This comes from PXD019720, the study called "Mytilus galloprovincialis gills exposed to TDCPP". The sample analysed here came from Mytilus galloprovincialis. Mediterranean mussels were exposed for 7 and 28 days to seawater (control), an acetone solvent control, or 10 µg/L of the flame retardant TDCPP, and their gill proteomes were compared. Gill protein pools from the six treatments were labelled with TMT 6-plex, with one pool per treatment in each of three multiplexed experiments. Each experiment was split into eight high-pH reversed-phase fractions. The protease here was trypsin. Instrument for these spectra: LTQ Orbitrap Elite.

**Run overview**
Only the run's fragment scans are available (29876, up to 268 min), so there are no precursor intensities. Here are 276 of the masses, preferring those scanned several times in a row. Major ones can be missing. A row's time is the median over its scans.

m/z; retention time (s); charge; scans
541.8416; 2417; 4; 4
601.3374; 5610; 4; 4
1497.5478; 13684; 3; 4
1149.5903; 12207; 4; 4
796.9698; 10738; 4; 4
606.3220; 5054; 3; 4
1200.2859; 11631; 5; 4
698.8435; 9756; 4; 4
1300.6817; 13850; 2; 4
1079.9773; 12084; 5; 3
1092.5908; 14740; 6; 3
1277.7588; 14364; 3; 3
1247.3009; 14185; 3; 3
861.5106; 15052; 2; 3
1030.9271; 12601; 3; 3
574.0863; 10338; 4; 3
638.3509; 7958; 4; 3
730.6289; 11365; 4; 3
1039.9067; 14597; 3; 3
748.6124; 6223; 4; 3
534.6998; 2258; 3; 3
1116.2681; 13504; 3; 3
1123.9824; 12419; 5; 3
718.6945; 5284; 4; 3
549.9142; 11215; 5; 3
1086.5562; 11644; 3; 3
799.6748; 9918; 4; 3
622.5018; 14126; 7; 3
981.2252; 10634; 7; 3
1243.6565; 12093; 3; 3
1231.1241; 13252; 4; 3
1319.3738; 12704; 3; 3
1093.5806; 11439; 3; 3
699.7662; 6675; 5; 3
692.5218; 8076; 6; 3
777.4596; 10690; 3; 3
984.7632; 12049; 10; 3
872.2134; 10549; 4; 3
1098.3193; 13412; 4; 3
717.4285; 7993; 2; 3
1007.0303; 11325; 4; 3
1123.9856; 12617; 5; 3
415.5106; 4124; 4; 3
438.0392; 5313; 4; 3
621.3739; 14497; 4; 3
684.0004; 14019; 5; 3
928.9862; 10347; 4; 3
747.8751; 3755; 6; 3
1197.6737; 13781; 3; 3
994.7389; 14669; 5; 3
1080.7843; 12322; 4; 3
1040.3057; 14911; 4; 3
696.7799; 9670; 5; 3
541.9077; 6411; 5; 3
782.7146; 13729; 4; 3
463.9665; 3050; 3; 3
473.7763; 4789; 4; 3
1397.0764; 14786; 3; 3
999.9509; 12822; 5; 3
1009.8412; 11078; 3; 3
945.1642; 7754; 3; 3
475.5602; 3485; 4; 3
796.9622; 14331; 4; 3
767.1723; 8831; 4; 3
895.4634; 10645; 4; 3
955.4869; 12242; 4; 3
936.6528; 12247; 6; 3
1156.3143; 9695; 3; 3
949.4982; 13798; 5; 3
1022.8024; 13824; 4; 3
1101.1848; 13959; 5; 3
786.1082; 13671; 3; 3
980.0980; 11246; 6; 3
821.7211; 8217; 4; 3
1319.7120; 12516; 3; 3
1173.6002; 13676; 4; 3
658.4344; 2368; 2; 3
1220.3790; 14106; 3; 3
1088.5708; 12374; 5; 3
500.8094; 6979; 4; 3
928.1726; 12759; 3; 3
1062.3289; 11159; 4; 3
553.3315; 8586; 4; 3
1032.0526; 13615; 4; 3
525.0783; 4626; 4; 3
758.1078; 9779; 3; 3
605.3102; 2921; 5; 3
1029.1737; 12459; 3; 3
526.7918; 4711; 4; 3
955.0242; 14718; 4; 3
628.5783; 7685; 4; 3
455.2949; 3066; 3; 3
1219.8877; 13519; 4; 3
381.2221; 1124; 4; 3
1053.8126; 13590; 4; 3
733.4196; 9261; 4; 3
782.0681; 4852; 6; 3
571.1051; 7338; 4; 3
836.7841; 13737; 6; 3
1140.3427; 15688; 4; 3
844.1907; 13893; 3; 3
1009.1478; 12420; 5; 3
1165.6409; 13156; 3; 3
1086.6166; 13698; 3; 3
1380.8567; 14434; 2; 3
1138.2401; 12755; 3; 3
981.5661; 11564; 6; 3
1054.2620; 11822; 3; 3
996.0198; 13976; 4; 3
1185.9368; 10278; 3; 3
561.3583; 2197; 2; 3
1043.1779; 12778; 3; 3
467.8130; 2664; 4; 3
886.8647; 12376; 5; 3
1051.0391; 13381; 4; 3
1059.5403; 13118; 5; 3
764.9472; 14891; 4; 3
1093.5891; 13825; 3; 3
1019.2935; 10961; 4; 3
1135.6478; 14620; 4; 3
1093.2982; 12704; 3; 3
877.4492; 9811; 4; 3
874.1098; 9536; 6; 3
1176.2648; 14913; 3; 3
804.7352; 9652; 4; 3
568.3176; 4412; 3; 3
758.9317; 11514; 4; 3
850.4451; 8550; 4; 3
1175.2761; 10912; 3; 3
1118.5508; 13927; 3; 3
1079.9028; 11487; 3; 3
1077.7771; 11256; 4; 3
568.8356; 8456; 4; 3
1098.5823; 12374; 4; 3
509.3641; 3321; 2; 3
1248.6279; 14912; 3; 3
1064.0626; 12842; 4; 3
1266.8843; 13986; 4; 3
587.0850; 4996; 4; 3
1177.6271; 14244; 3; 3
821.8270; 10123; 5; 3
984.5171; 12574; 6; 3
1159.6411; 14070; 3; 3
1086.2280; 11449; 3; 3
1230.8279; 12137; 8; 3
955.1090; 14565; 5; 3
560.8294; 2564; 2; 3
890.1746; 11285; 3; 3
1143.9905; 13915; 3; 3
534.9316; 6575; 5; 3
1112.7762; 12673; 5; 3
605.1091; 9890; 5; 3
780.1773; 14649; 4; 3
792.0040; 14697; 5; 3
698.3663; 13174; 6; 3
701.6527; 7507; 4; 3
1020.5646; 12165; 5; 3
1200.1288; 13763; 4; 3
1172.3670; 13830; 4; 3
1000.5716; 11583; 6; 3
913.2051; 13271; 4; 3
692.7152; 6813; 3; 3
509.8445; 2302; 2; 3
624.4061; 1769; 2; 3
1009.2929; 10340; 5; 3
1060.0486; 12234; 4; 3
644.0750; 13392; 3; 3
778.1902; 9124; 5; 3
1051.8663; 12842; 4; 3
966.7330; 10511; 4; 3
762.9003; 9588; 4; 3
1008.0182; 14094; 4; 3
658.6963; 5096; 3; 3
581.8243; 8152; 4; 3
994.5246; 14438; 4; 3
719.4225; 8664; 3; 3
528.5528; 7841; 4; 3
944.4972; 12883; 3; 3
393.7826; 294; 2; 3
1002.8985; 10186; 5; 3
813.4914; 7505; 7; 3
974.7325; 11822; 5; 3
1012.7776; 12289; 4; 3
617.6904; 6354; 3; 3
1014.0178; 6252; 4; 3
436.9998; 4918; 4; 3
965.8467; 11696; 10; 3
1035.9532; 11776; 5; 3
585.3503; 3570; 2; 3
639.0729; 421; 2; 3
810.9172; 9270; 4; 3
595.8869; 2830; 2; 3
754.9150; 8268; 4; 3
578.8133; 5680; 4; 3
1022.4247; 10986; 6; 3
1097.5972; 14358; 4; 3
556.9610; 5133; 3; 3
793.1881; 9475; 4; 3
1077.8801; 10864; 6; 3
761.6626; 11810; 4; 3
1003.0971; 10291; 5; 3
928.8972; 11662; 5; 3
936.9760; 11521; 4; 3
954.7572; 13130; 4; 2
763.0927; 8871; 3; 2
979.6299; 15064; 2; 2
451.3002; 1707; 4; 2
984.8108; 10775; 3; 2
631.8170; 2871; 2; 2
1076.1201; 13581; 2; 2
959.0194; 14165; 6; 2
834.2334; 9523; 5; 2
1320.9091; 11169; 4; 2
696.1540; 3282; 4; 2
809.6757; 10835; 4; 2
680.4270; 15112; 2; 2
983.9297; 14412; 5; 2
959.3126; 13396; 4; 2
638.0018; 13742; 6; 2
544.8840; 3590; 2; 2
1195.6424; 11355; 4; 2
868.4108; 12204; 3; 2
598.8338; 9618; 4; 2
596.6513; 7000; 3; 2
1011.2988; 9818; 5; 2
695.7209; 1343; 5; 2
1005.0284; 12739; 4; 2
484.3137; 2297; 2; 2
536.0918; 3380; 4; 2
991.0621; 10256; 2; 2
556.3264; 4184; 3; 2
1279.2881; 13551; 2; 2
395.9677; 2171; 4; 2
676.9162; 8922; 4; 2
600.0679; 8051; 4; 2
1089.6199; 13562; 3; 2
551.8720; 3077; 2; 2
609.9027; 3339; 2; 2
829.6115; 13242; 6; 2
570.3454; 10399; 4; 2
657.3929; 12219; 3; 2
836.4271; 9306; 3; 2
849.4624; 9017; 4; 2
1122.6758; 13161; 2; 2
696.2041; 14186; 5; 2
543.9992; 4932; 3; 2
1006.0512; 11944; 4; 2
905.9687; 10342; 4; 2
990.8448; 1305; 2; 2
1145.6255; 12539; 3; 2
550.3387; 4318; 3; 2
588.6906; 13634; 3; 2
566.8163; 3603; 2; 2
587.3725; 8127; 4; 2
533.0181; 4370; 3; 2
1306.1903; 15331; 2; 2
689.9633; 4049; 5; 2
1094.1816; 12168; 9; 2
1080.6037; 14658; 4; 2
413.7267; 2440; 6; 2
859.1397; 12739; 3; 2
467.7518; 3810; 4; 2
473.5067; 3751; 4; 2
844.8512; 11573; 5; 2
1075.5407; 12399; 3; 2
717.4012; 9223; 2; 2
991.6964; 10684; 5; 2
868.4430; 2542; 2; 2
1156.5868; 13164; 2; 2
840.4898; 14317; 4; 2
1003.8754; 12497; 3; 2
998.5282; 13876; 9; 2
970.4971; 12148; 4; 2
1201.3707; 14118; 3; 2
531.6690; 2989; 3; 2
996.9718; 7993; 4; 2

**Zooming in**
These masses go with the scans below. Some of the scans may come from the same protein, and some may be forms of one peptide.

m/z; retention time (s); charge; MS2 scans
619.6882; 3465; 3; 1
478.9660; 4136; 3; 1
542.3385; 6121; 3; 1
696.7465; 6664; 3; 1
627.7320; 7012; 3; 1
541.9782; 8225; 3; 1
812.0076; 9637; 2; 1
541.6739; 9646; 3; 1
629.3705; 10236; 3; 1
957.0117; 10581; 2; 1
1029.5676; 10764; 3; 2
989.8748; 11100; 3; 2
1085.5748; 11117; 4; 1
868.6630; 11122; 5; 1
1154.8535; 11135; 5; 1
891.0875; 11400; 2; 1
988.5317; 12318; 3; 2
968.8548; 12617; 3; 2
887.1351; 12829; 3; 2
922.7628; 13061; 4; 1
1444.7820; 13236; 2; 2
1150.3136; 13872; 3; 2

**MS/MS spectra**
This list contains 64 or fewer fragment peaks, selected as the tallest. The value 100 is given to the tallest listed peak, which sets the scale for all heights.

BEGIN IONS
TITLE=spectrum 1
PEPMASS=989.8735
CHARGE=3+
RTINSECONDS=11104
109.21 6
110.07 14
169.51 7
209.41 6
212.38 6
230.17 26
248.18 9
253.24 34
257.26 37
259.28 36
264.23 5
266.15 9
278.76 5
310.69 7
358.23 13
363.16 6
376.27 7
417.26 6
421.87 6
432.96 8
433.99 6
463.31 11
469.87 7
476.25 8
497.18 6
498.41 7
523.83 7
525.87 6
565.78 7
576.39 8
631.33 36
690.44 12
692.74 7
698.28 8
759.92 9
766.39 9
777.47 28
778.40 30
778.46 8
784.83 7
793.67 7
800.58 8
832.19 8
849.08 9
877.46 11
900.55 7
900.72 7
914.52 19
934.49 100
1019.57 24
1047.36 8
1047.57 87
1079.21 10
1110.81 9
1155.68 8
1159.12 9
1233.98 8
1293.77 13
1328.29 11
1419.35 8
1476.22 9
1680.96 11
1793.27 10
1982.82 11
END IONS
Peptide candidates:
1. [TMT6plex]-QTGDFVGLPPAWNSLLQHSNISK[TMT6plex], high, 99%
From: non-specific serine/threonine protein kinase (MGAL_10B094102, A0A8B6HFZ0)
Ion assignments: 110.07 (Imm-H), 230.17 (whole tag), 266.15 (internal PPA), 358.23 (b1), 376.27 (y1), 463.31 (y2), 576.39 (y3), 631.33 (b4), 690.44 (y4), 777.47 (y5), 778.40 (b5), 877.46 (b6), 914.52 (y6), 934.49 (b7), 1019.57 (a8), 1047.57 (b8), 1155.68 (y8)

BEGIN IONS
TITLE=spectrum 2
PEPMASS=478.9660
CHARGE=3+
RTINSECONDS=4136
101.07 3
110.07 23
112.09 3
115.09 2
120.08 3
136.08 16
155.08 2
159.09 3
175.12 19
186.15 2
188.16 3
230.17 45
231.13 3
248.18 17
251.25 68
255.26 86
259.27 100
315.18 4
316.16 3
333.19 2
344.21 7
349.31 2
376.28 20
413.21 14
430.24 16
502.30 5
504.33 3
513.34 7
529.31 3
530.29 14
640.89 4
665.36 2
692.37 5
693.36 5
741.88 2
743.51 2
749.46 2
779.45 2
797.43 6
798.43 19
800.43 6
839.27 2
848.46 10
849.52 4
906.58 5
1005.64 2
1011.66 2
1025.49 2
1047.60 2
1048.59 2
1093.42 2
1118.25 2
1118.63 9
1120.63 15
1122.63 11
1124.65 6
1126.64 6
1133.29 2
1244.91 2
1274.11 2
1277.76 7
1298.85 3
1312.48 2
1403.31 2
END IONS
Peptide candidates:
1. [TMT6plex]-K[TMT6plex]GVYVPGTR, high, 99%
From: RNA-binding protein Nova (MGAL_10B056144, A0A8B6DHI6)
Ion assignments: 112.09 (Imm-R-NH3), 136.08 (Imm-Y), 175.12 (y1), 230.17 (whole tag), 315.18 (y3-H2O), 316.16 (y3-NH3), 333.19 (y3), 413.21 (y4-NH3), 430.24 (y4), 529.31 (y5), 692.37 (y6), 743.51 (b3), 848.46 (y8), 906.58 (b4), 1005.64 (b5)

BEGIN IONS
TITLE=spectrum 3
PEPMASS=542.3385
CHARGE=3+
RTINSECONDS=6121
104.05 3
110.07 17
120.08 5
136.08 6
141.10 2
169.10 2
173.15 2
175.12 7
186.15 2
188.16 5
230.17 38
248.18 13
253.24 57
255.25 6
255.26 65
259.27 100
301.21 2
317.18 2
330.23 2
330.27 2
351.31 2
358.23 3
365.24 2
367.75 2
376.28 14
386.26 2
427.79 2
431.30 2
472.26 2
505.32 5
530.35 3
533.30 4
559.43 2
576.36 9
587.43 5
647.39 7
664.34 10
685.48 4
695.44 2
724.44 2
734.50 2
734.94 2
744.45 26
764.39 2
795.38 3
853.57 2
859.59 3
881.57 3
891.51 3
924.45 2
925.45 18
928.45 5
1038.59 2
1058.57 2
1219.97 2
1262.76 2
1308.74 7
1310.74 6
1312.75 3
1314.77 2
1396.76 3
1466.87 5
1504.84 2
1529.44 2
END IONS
Peptide candidates:
1. [TMT6plex]-K[TMT6plex]FFPAAEK[TMT6plex], high, 99%
From: Uncharacterized protein (MGAL_10B076996, A0A8B6H1Z0)
Ion assignments: 120.08 (Imm-F), 230.17 (whole tag), 367.75 (b2++), 376.28 (y1), 505.32 (y2), 559.43 (a1), 576.36 (y3), 587.43 (b1), 647.39 (y4), 734.50 (b2), 744.45 (y5), 853.57 (a3), 881.57 (b3), 891.51 (y6), 1038.59 (y7)

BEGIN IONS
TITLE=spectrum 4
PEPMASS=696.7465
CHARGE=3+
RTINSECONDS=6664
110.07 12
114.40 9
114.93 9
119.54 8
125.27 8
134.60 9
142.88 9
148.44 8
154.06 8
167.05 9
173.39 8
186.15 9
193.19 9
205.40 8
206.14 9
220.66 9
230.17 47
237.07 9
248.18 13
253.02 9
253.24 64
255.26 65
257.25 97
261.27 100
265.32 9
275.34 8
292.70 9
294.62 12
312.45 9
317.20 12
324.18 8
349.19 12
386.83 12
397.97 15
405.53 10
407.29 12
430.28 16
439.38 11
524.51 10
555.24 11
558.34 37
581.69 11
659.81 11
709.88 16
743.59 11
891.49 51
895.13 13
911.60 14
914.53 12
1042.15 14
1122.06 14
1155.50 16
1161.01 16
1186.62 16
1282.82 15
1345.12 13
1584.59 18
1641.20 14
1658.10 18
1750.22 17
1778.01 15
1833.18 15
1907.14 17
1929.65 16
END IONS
Peptide candidates:
1. [TMT6plex]-SLQPNAK[TMT6plex]PTMWK[TMT6plex], low, 50%
From: Intraflagellar transport protein 80 (MGAL_10B001823, A0A8B6H8D9), if the peptide is right
Ion assignments: 230.17 (whole tag), 317.20 (b1), 430.28 (b2), 558.34 (b3), 891.49 (y5)

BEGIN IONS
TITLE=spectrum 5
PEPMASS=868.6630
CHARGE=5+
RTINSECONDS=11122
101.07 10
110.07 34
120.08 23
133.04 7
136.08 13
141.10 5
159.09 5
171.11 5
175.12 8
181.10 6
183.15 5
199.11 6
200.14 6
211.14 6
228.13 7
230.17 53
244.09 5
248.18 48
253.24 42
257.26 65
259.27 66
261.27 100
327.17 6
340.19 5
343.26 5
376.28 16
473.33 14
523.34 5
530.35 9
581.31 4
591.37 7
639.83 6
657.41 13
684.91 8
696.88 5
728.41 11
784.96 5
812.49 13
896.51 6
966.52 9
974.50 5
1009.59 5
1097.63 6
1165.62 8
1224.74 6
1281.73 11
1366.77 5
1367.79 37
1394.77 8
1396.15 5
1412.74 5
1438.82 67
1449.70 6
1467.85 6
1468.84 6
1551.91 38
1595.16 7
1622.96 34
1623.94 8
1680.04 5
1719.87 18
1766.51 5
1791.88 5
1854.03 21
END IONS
Peptide candidates:
1. [TMT6plex]-FYK[TMT6plex]ELIDAIAPTQC[Carbamidomethyl]GNLNLPDRPC[Carbamidomethyl]PTGTFNTK[TMT6plex], fairly high, 90%
From: Uncharacterized protein (MGAL_10B025067, A0A8B6BE56)
Ion assignments: 101.07 (Imm-Q), 120.08 (Imm-F), 133.04 (Imm-C(cam)), 136.08 (Imm-Y), 230.17 (whole tag), 327.17 (internal PTQ), 376.28 (y1), 591.37 (y3), 896.51 (y6), 1009.59 (b4-NH3), 1367.79 (b7), 1438.82 (b8), 1551.91 (b9), 1622.96 (b10), 1719.87 (y13)

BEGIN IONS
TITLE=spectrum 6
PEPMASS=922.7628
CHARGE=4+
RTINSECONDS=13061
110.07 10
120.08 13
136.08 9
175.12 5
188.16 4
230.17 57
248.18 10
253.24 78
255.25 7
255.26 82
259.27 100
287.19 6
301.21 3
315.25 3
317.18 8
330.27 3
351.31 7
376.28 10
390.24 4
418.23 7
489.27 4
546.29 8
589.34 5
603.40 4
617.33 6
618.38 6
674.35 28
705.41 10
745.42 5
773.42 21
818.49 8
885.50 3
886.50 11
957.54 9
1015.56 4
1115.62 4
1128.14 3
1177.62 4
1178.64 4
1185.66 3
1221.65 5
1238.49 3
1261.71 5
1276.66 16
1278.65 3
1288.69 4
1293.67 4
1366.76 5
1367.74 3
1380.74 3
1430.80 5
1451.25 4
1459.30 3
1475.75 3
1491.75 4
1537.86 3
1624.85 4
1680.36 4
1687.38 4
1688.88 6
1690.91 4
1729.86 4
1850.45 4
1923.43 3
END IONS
Peptide candidates:
1. [TMT6plex]-GMAGAGVLAGFDK[TMT6plex]FQELYITWRISQNK[TMT6plex], high, 99%
From: ADP/ATP translocase (MGAL_10B012675, A0A8B6GV47)
Ion assignments: 120.08 (Imm-F), 136.08 (Imm-Y), 230.17 (whole tag), 287.19 (b1), 376.28 (y1), 390.24 (a2), 418.23 (b2), 489.27 (b3), 546.29 (b4), 589.34 (a5), 617.33 (b5), 618.38 (y3), 674.35 (b6), 705.41 (y4), 745.42 (a7), 773.42 (b7), 818.49 (y5), 886.50 (b8), 957.54 (b9), 1261.71 (y8), 1276.66 (b12), 1537.86 (y10)

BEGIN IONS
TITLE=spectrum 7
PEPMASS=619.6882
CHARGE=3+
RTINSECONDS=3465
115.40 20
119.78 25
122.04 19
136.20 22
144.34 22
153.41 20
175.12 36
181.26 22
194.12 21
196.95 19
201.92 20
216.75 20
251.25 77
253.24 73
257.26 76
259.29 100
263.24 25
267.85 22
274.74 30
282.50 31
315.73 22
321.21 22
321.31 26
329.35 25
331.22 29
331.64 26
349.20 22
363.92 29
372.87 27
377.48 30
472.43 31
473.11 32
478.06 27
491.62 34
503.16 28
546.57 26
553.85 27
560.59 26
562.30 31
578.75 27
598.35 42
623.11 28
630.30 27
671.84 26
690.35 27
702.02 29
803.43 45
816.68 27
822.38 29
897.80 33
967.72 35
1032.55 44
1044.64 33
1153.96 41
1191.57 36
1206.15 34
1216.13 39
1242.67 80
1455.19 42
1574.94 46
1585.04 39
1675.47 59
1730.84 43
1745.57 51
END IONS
Peptide candidates:
1. [TMT6plex]-TGARPIGTAIQGGTATR, fairly high, 90%
From: Intraflagellar transport protein 74 (MGAL_10B066030, A0A8B6GD36)
Ion assignments: 175.12 (y1), 331.22 (b1), 562.30 (y6), 598.35 (b4-NH3), 690.35 (y7), 803.43 (y8), 1032.55 (y11), 1242.67 (y13)

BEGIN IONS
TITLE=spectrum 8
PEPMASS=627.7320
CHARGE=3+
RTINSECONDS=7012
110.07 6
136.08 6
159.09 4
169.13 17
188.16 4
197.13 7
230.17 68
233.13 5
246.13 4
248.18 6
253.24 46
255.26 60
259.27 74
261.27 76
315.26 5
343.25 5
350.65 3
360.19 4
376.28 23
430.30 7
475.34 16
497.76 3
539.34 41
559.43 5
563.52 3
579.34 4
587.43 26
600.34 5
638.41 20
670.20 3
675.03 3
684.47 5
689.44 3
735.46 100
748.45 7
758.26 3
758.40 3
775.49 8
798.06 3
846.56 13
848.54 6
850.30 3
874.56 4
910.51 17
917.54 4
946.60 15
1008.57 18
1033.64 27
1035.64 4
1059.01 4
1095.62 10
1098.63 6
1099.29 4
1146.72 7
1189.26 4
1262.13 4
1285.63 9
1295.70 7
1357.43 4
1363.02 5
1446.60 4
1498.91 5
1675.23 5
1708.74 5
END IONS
Peptide candidates:
1. [TMT6plex]-K[TMT6plex]PVYSIPVYK[TMT6plex], high, 99%
From: Uncharacterized protein (MGAL_10B081893, A0A8B6C383)
Ion assignments: 136.08 (Imm-Y), 230.17 (whole tag), 360.19 (internal PVY), 376.28 (y1), 539.34 (y2), 559.43 (a1), 587.43 (b1), 638.41 (y3), 735.46 (y4), 848.54 (y5), 946.60 (b4), 1033.64 (b5), 1098.63 (y7), 1146.72 (b6)

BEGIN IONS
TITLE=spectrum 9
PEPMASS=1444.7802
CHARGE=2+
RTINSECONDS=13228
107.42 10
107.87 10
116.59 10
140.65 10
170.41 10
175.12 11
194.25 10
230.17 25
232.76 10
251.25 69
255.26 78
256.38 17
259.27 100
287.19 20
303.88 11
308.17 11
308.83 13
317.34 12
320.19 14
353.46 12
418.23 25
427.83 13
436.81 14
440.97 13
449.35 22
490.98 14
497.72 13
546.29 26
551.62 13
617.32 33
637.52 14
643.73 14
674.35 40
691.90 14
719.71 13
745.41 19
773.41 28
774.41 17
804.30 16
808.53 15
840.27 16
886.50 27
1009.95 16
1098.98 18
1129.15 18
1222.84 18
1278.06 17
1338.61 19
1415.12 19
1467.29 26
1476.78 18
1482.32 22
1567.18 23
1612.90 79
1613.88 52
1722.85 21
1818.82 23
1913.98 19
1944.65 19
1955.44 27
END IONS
Relative to scan 6, this peptide measures about 799.48 Da lighter. Recurring here: that scan's b1, b2, b4, b5, b6, b7 and b8.
Peptide candidates:
1. [TMT6plex]-GMAGAGVLAGFDK[TMT6plex]FQELYITWR, fairly high, 90%
From: ADP/ATP translocase (MGAL_10B012675, A0A8B6GV47)
Ion assignments: 175.12 (y1), 230.17 (whole tag), 287.19 (b1), 418.23 (b2), 546.29 (b4), 617.32 (b5), 674.35 (b6), 745.41 (a7), 773.41 (b7), 886.50 (b8), 1612.90 (y10), 1913.98 (y13-H2O)

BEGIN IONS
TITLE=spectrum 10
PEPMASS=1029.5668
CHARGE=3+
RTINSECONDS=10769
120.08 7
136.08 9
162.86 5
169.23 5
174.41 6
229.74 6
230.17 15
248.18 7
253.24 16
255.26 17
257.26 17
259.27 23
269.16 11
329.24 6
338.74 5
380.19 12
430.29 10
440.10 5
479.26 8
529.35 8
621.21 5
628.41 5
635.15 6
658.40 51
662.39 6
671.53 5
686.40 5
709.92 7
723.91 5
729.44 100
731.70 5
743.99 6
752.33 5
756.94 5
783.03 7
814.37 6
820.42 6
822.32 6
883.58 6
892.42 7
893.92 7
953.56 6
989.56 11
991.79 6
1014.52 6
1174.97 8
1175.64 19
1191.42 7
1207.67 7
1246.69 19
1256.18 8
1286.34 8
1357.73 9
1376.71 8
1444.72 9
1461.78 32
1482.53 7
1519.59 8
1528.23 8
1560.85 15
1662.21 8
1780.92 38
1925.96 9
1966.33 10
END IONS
Peptide candidates:
1. [TMT6plex]-VTVEAPPGQVVGYVSQAWSLC[Carbamidomethyl]K[TMT6plex]PR, high, 99%
From: Phospholipid scramblase (MGAL_10B076445, A0A8B6E707)
Ion assignments: 136.08 (Imm-Y), 230.17 (whole tag), 329.24 (b1), 380.19 (internal PPGQ), 430.29 (b2), 479.26 (internal PPGQV), 529.35 (b3), 658.40 (b4), 729.44 (b5), 989.56 (y6), 1175.64 (y7), 1207.67 (b10), 1246.69 (y8), 1357.73 (y9-NH3), 1461.78 (y10), 1560.85 (y11), 1780.92 (y13)

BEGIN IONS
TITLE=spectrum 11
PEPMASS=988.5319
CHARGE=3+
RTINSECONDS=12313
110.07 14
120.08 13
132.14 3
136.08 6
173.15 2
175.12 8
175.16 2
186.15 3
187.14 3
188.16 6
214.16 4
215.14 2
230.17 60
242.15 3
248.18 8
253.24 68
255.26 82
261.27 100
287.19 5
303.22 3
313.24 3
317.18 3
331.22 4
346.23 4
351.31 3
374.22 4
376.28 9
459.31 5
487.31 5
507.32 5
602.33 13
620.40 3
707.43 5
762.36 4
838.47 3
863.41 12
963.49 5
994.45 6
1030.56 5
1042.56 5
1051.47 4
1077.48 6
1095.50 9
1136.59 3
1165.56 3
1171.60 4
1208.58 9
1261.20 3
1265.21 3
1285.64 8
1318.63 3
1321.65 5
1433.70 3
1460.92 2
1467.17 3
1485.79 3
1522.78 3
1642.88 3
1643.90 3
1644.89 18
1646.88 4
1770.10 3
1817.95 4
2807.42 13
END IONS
Peptide candidates:
1. [TMT6plex]-GSIDC[Carbamidomethyl]TMTIIK[TMT6plex]NEGFMSLMK[TMT6plex], high, 99%
From: ADP/ATP translocase (MGAL_10B012675, A0A8B6GV47)
Ion assignments: 120.08 (Imm-F), 230.17 (whole tag), 287.19 (b1), 346.23 (a2), 374.22 (b2), 376.28 (y1), 459.31 (a3), 487.31 (b3), 507.32 (y2), 602.33 (b4), 620.40 (y3), 707.43 (y4), 762.36 (b5), 838.47 (y5), 863.41 (b6), 994.45 (b7), 1042.56 (y7), 1077.48 (b8-H2O), 1095.50 (b8), 1171.60 (y8), 1208.58 (b9), 1285.64 (y9)

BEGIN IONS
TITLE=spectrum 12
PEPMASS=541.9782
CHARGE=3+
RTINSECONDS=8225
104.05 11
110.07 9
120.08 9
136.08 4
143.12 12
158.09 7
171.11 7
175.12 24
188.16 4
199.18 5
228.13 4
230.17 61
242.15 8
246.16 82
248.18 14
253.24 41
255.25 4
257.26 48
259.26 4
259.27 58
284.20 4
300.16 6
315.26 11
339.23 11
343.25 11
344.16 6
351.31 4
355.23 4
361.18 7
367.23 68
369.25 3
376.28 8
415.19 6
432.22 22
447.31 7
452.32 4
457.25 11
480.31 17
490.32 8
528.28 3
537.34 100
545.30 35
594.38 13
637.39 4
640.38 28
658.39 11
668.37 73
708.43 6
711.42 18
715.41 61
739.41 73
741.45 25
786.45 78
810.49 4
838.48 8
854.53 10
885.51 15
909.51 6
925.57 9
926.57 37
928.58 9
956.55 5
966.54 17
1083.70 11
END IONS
Peptide candidates:
1. [TMT6plex]-HIGMAVAGLLADAR, high, 99%
From: Proteasome subunit alpha type (MGAL_10B021000, A0A8B6CYK1)
Ion assignments: 104.05 (Imm-M), 110.07 (Imm-H), 143.12 (internal IG-CO), 158.09 (y1-NH3), 171.11 (internal IG), 175.12 (y1), 228.13 (internal VAG), 230.17 (whole tag), 242.15 (internal AVA), 246.16 (y2), 284.20 (internal GLL), 300.16 (internal LAD), 339.23 (a1), 344.16 (y3-NH3), 355.23 (internal AGLL), 361.18 (y3), 367.23 (b1), 415.19 (y4-NH3), 432.22 (y4), 452.32 (a2), 480.31 (b2), 528.28 (y5-NH3), 537.34 (b3), 545.30 (y5), 640.38 (y6-H2O), 658.39 (y6), 668.37 (b4), 711.42 (a5), 715.41 (y7), 739.41 (b5), 786.45 (y8), 810.49 (a6), 838.48 (b6), 885.51 (y9), 909.51 (b7), 956.55 (y10), 966.54 (b8)

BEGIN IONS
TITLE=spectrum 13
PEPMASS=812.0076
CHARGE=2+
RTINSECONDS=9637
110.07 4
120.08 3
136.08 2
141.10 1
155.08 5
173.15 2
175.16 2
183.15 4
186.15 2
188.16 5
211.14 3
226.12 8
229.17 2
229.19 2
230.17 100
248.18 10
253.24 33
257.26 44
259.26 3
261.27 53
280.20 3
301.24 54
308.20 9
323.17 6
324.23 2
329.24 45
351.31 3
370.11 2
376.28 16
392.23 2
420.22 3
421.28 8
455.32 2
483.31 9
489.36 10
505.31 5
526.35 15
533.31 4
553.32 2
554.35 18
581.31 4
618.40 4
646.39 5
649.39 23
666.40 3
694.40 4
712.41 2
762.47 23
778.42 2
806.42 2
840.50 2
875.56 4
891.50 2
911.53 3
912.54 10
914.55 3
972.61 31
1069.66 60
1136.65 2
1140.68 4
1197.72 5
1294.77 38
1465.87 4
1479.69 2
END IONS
Peptide candidates:
1. [TMT6plex]-VPGAPPILC[Carbamidomethyl]LK[TMT6plex], high, 99%
From: Selenoprotein F/M domain-containing protein (MGAL_10B046878, A0A8B6G4G0)
Ion assignments: 155.08 (internal PG), 183.15 (internal PI-CO), 211.14 (internal PI), 226.12 (internal PGA), 230.17 (whole tag), 301.24 (a1), 308.20 (internal PPI), 323.17 (internal PGAP), 324.23 (internal PIL), 329.24 (b1), 376.28 (y1), 420.22 (internal PGAPP), 421.28 (internal PPIL), 455.32 (a3), 483.31 (b3), 489.36 (y2), 526.35 (a4), 533.31 (internal PGAPPI), 554.35 (b4), 581.31 (internal PPILC[Carbamidomethyl]), 649.39 (y3), 694.40 (internal PPILC[Carbamidomethyl]L), 762.47 (y4), 875.56 (y5), 972.61 (y6), 1069.66 (y7), 1197.72 (y9), 1294.77 (y10)

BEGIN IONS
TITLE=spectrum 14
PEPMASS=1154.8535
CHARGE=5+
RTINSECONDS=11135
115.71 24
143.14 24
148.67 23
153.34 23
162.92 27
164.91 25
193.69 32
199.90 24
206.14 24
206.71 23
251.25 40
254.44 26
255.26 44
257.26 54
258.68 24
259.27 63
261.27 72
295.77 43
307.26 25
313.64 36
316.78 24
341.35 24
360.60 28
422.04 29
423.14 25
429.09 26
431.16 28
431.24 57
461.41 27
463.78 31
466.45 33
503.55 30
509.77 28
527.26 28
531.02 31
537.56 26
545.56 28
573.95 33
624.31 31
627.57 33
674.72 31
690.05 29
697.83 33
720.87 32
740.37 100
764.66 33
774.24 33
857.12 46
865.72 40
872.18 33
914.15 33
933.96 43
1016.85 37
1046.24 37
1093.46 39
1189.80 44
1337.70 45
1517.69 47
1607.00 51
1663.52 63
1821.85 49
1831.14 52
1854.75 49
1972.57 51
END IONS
Peptide candidates: no peptide assigned

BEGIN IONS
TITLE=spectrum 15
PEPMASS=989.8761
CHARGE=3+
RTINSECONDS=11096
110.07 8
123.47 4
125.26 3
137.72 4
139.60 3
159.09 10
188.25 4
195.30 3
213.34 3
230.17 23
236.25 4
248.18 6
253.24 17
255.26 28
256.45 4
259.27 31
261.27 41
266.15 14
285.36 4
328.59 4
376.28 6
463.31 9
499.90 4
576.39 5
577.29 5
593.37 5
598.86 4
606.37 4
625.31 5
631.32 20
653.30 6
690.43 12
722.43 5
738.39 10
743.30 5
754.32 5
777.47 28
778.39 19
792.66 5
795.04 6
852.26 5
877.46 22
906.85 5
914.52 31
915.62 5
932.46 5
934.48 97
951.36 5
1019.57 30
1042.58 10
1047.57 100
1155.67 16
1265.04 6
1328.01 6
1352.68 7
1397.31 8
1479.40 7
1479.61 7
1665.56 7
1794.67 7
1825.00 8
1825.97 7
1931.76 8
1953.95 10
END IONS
The same precursor as scan 1 and at about the same time. Recurring here: that scan's b8, y1, y2, y3, y4, y5, y6 and y8.
Peptide candidates:
1. [TMT6plex]-QTGDFVGLPPAWNSLLQHSNISK[TMT6plex], high, 99%
From: non-specific serine/threonine protein kinase (MGAL_10B094102, A0A8B6HFZ0)
Ion assignments: 110.07 (Imm-H), 159.09 (Imm-W), 230.17 (whole tag), 266.15 (internal PPA), 376.28 (y1), 463.31 (y2), 576.39 (y3), 631.32 (b4), 653.30 (internal PPAWNS), 690.43 (y4), 777.47 (y5), 778.39 (b5), 877.46 (b6), 914.52 (y6), 934.48 (b7), 1019.57 (a8), 1042.58 (y7), 1047.57 (b8), 1155.67 (y8)

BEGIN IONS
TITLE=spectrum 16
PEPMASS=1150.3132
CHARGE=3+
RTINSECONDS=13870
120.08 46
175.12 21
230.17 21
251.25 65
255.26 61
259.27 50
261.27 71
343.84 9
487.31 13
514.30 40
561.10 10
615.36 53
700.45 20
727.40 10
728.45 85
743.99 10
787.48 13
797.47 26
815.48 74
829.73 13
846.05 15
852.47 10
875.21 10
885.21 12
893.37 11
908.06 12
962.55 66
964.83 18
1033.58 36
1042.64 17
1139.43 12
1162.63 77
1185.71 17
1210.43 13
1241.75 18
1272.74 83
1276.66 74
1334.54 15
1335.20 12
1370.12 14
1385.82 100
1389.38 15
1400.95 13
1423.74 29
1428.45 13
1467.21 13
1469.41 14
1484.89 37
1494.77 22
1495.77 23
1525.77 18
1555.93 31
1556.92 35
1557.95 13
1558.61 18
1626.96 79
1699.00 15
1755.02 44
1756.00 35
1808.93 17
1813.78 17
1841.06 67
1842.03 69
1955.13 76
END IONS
Peptide candidates:
1. [Acetyl]-SK[TMT6plex]QLSFAENFALSGAAAVISK[TMT6plex]TAAAPIER, high, 99%
From: ADP/ATP translocase (MGAL_10B012675, A0A8B6GV47)
Ion assignments: 120.08 (Imm-F), 175.12 (y1), 230.17 (whole tag), 487.31 (b2), 514.30 (y4), 615.36 (b3), 700.45 (a4), 727.40 (y7), 728.45 (b4), 787.48 (a5), 797.47 (b5-H2O), 815.48 (b5), 962.55 (b6), 1033.58 (b7), 1162.63 (b8), 1185.71 (y9), 1272.74 (y10), 1276.66 (b9), 1385.82 (y11), 1423.74 (b10), 1484.89 (y12), 1494.77 (b11), 1495.77 (b11 isotope), 1555.93 (y13), 1556.92 (y13 isotope), 1626.96 (y14), 1755.02 (y16), 1842.03 (y17), 1955.13 (y18)

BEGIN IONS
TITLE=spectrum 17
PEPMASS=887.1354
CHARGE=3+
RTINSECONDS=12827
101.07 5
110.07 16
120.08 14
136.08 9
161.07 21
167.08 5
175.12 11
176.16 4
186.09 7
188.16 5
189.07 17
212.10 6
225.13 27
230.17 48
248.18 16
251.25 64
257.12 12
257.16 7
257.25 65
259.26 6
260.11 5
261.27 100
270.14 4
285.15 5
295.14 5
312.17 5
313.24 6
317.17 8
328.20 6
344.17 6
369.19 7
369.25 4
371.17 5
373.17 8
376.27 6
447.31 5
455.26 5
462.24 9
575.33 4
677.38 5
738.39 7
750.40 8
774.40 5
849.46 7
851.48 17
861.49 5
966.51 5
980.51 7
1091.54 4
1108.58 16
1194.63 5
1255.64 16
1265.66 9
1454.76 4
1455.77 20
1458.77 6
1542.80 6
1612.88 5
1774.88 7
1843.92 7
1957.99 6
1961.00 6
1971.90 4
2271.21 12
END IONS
Peptide candidates:
1. GMAGAGVLAGFDK[TMT6plex]FQELYITWR, high, 99%
From: ADP/ATP translocase (MGAL_10B012675, A0A8B6GV47)
Ion assignments: 101.07 (Imm-Q), 120.08 (Imm-F), 136.08 (Imm-Y), 161.07 (a2), 175.12 (y1), 186.09 (internal GAG), 189.07 (b2), 230.17 (whole tag), 257.12 (internal AGAG), 260.11 (b3), 285.15 (internal GAGV), 344.17 (y2-NH3), 462.24 (y3), 575.33 (y4), 677.38 (internal GFDK[TMT6plex]), 738.39 (y5), 851.48 (y6), 966.51 (y13++), 1091.54 (y8-NH3), 1108.58 (y8), 1255.64 (y9)

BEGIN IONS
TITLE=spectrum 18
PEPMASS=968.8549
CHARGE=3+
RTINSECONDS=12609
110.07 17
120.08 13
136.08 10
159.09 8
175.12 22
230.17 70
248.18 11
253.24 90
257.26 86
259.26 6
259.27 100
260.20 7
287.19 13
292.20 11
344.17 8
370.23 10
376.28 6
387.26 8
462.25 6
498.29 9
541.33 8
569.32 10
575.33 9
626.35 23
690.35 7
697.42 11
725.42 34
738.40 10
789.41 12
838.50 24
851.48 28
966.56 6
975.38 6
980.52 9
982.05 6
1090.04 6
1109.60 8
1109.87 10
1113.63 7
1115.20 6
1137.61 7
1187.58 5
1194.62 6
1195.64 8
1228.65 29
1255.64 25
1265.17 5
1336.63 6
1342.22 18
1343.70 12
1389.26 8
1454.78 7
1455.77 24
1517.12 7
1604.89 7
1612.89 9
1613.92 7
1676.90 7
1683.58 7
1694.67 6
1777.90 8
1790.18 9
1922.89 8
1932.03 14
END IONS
Compared with scan 9, the neutral mass is about 16.00 Da heavier. Recurring here: scan 9's b1, y1 and y10. Moved by the same mass: that scan's b6 to 690.35, b7 to 789.41.
Peptide candidates:
1. [TMT6plex]-GM[Oxidation]AGAGVLAGFDK[TMT6plex]FQELYITWR, high, 99%
From: ADP/ATP translocase (MGAL_10B012675, A0A8B6GV47)
Ion assignments: 120.08 (Imm-F), 136.08 (Imm-Y), 159.09 (Imm-W), 175.12 (y1), 230.17 (whole tag), 287.19 (b1), 344.17 (y2-NH3), 370.23 (b2-CH4SO), 462.25 (y3), 498.29 (b4-CH4SO), 569.32 (b5-CH4SO), 575.33 (y4), 626.35 (b6-CH4SO), 690.35 (b6), 725.42 (b7-CH4SO), 738.40 (y5), 789.41 (b7), 838.50 (b8-CH4SO), 851.48 (y6), 966.56 (b10-CH4SO), 980.52 (y7), 1113.63 (b11-CH4SO), 1228.65 (b12-CH4SO), 1255.64 (y9), 1612.89 (y10), 1932.03 (y13)

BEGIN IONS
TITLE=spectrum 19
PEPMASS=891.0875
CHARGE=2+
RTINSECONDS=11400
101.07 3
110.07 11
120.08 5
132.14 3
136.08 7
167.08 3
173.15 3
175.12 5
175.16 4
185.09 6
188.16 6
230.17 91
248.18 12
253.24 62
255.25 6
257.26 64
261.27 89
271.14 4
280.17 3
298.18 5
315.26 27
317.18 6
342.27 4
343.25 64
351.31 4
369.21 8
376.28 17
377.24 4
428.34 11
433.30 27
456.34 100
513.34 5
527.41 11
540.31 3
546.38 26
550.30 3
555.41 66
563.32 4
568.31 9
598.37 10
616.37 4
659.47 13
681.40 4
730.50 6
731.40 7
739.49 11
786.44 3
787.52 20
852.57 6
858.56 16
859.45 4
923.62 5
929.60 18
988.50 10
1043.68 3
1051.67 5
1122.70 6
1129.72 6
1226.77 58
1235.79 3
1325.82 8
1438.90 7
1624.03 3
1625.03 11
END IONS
Peptide candidates:
1. [TMT6plex]-ILVPSIAAGAIIGK[TMT6plex], high, 99%
From: RNA-binding protein Nova (MGAL_10B056144, A0A8B6DHI6)
Ion assignments: 167.08 (internal PS-H2O), 185.09 (internal PS), 230.17 (whole tag), 271.14 (internal AAGA), 280.17 (internal PSI-H2O), 298.18 (internal PSI), 315.26 (a1), 343.25 (b1), 369.21 (internal PSIA), 376.28 (y1), 428.34 (a2), 433.30 (y2), 456.34 (b2), 513.34 (y9-NH3++), 527.41 (a3), 546.38 (y3), 555.41 (b3), 659.47 (y4), 730.50 (y5), 739.49 (b5), 787.52 (y6), 852.57 (b6), 858.56 (y7), 923.62 (b7), 929.60 (y8), 1051.67 (b9), 1129.72 (y10), 1226.77 (y11), 1235.79 (b11)

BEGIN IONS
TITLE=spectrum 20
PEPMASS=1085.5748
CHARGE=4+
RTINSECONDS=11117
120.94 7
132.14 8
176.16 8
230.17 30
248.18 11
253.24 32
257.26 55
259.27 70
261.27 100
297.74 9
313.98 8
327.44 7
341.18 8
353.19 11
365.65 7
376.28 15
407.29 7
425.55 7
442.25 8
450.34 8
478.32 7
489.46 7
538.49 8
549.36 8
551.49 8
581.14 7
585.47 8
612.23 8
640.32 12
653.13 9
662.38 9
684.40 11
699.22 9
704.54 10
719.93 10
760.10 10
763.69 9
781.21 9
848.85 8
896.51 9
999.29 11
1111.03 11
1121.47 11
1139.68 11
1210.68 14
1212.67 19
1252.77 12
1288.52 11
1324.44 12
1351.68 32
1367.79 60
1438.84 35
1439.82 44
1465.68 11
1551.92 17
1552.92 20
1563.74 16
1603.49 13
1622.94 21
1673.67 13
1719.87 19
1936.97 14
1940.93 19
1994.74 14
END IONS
Same neutral mass as scan 5, in a different charge state and at about the same time. Recurring here: that scan's b7, b8, b9, b10, y1, y6 and y13.
Peptide candidates:
1. [TMT6plex]-FYK[TMT6plex]ELIDAIAPTQC[Carbamidomethyl]GNLNLPDRPC[Carbamidomethyl]PTGTFNTK[TMT6plex], fairly high, 90%
From: Uncharacterized protein (MGAL_10B025067, A0A8B6BE56)
Ion assignments: 230.17 (whole tag), 376.28 (y1), 684.40 (b7++), 719.93 (b8++), 896.51 (y6), 1139.68 (b5), 1252.77 (b6), 1351.68 (y10), 1367.79 (b7), 1438.84 (b8), 1551.92 (b9), 1552.92 (b9 isotope), 1622.94 (b10), 1719.87 (y13)

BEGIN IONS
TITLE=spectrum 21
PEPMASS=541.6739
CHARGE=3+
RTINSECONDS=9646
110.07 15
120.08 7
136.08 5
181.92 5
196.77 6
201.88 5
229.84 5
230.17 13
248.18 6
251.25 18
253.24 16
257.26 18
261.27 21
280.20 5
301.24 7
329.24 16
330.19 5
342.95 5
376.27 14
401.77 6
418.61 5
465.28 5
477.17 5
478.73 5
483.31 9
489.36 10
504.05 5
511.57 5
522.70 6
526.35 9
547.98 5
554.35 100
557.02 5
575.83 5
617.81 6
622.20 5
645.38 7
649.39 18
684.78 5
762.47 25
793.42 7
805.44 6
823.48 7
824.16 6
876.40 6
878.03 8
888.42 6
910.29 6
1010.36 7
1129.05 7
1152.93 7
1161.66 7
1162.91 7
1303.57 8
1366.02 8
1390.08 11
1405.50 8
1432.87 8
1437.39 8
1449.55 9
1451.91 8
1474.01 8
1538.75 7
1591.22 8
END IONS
Same neutral mass as scan 13, at another charge and at about the same time. Shared peaks include that scan's b1, b3, b4, y1, y2, y3 and y4.
Peptide candidates:
1. [TMT6plex]-VPGAPPILC[Carbamidomethyl]LK[TMT6plex], high, 99%
From: Selenoprotein F/M domain-containing protein (MGAL_10B046878, A0A8B6G4G0)
Ion assignments: 230.17 (whole tag), 301.24 (a1), 329.24 (b1), 376.27 (y1), 483.31 (b3), 489.36 (y2), 526.35 (a4), 554.35 (b4), 649.39 (y3), 762.47 (y4)

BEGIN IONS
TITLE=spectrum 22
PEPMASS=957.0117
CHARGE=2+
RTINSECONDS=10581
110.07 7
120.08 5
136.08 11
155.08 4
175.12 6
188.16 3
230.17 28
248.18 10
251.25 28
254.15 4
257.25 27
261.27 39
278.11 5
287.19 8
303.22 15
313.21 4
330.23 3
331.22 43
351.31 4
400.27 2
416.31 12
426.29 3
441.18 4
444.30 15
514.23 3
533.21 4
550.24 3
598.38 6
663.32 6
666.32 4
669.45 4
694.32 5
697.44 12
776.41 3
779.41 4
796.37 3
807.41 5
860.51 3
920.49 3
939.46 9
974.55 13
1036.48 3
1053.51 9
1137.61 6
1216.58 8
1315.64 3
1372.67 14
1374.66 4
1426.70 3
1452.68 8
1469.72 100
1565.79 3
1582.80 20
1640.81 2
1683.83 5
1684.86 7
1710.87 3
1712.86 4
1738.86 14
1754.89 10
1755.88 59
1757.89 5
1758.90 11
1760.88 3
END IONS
Peptide candidates:
1. [TMT6plex]-TLPGVYNYLLNC[Carbamidomethyl]TR, high, 99%
From: KY-like immunoglobulin-like domain-containing protein (MGAL_10B048106, A0A8B6CNV4)
Ion assignments: 136.08 (Imm-Y), 155.08 (internal PG), 175.12 (y1), 230.17 (whole tag), 254.15 (internal PGV), 278.11 (internal YN), 303.22 (a1), 331.22 (b1), 416.31 (a2), 426.29 (b2-H2O), 441.18 (internal YNY), 444.30 (b2), 533.21 (y4-NH3), 550.24 (y4), 598.38 (b4), 663.32 (y5), 669.45 (a5), 694.32 (internal PGVYNY), 697.44 (b5), 776.41 (y6), 860.51 (b6), 939.46 (y7), 974.55 (b7), 1036.48 (y8-NH3), 1053.51 (y8), 1137.61 (b8), 1216.58 (y9), 1315.64 (y10), 1372.67 (y11), 1452.68 (y12-NH3), 1469.72 (y12), 1565.79 (y13-NH3), 1582.80 (y13)

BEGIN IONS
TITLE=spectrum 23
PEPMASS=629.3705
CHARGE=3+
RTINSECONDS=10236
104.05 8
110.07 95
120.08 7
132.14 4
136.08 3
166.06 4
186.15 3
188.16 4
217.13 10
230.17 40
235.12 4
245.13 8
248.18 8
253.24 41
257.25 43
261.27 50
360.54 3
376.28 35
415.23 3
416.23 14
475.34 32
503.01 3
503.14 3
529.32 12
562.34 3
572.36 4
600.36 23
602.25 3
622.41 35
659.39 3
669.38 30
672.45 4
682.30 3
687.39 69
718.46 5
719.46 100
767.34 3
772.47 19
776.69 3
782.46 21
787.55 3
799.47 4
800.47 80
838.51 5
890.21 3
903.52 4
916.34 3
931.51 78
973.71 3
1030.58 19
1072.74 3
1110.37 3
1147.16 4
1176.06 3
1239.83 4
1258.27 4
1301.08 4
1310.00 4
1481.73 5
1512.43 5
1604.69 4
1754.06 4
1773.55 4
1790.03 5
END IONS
Peptide candidates:
1. [TMT6plex]-ADLASLMVHPFVK[TMT6plex], high, 99%
From: mitogen-activated protein kinase kinase (MGAL_10B007939, A0A8B6CWY2)
Ion assignments: 104.05 (Imm-M), 110.07 (Imm-H), 120.08 (Imm-F), 217.13 (internal PF-CO), 230.17 (whole tag), 235.12 (internal HP), 245.13 (internal PF), 376.28 (y1), 416.23 (b2), 475.34 (y2), 529.32 (b3), 572.36 (a4), 600.36 (b4), 622.41 (y3), 659.39 (a5), 669.38 (b5-H2O), 687.39 (b5), 719.46 (y4), 772.47 (a6), 782.46 (b6-H2O), 800.47 (b6), 903.52 (a7), 931.51 (b7), 1030.58 (b8)

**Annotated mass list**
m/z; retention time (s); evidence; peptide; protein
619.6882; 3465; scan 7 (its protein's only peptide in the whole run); [TMT6plex]-TGARPIGTAIQGGTATR; Intraflagellar transport protein 74 (A0A8B6GD36) (rests on one peptide)
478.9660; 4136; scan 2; [TMT6plex]-K[TMT6plex]GVYVPGTR; RNA-binding protein Nova (A0A8B6DHI6)
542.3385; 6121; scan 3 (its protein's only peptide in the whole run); [TMT6plex]-K[TMT6plex]FFPAAEK[TMT6plex]; Uncharacterized protein (A0A8B6H1Z0) (rests on one peptide)
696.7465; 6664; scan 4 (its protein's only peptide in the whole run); [TMT6plex]-SLQPNAK[TMT6plex]PTMWK[TMT6plex] (uncertain); Intraflagellar transport protein 80 (A0A8B6H8D9), if the peptide is right (rests on one peptide)
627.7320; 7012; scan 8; [TMT6plex]-K[TMT6plex]PVYSIPVYK[TMT6plex]; Uncharacterized protein (A0A8B6C383)
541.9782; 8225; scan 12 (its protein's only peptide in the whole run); [TMT6plex]-HIGMAVAGLLADAR; Proteasome subunit alpha type (A0A8B6CYK1) (rests on one peptide)
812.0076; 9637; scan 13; [TMT6plex]-VPGAPPILC[Carbamidomethyl]LK[TMT6plex]; Selenoprotein F/M domain-containing protein (A0A8B6G4G0)
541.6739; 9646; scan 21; [TMT6plex]-VPGAPPILC[Carbamidomethyl]LK[TMT6plex]; Selenoprotein F/M domain-containing protein (A0A8B6G4G0)
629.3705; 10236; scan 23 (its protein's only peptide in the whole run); [TMT6plex]-ADLASLMVHPFVK[TMT6plex]; mitogen-activated protein kinase kinase (A0A8B6CWY2) (rests on one peptide)
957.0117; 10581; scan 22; [TMT6plex]-TLPGVYNYLLNC[Carbamidomethyl]TR; KY-like immunoglobulin-like domain-containing protein (A0A8B6CNV4)
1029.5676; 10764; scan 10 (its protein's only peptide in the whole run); [TMT6plex]-VTVEAPPGQVVGYVSQAWSLC[Carbamidomethyl]K[TMT6plex]PR; Phospholipid scramblase (A0A8B6E707) (rests on one peptide)
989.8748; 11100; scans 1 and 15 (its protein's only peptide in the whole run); [TMT6plex]-QTGDFVGLPPAWNSLLQHSNISK[TMT6plex]; non-specific serine/threonine protein kinase (A0A8B6HFZ0) (rests on one peptide)
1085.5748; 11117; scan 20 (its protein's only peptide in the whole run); [TMT6plex]-FYK[TMT6plex]ELIDAIAPTQC[Carbamidomethyl]GNLNLPDRPC[Carbamidomethyl]PTGTFNTK[TMT6plex]; Uncharacterized protein (A0A8B6BE56) (rests on one peptide)
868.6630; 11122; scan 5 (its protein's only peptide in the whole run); [TMT6plex]-FYK[TMT6plex]ELIDAIAPTQC[Carbamidomethyl]GNLNLPDRPC[Carbamidomethyl]PTGTFNTK[TMT6plex]; Uncharacterized protein (A0A8B6BE56) (rests on one peptide)
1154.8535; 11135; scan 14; unknown; -
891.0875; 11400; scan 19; [TMT6plex]-ILVPSIAAGAIIGK[TMT6plex]; RNA-binding protein Nova (A0A8B6DHI6)
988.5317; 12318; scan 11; [TMT6plex]-GSIDC[Carbamidomethyl]TMTIIK[TMT6plex]NEGFMSLMK[TMT6plex]; ADP/ATP translocase (A0A8B6GV47)
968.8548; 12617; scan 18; [TMT6plex]-GM[Oxidation]AGAGVLAGFDK[TMT6plex]FQELYITWR; ADP/ATP translocase (A0A8B6GV47)
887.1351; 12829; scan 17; GMAGAGVLAGFDK[TMT6plex]FQELYITWR; ADP/ATP translocase (A0A8B6GV47)
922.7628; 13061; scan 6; [TMT6plex]-GMAGAGVLAGFDK[TMT6plex]FQELYITWRISQNK[TMT6plex]; ADP/ATP translocase (A0A8B6GV47)
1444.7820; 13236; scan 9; [TMT6plex]-GMAGAGVLAGFDK[TMT6plex]FQELYITWR; ADP/ATP translocase (A0A8B6GV47)
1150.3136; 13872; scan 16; [Acetyl]-SK[TMT6plex]QLSFAENFALSGAAAVISK[TMT6plex]TAAAPIER; ADP/ATP translocase (A0A8B6GV47)

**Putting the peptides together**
- Scans 2 and 19: 2 peptides of RNA-binding protein Nova (MGAL_10B056144, A0A8B6DHI6). These scans cover residues 47-60 and 559-567 of its 604 residues.
- Scans 6, 9, 11, 16, 17 and 18: 4 peptides of ADP/ATP translocase (MGAL_10B012675, A0A8B6GV47). These scans cover residues 2-30, 249-268 and 277-303 of its 303 residues.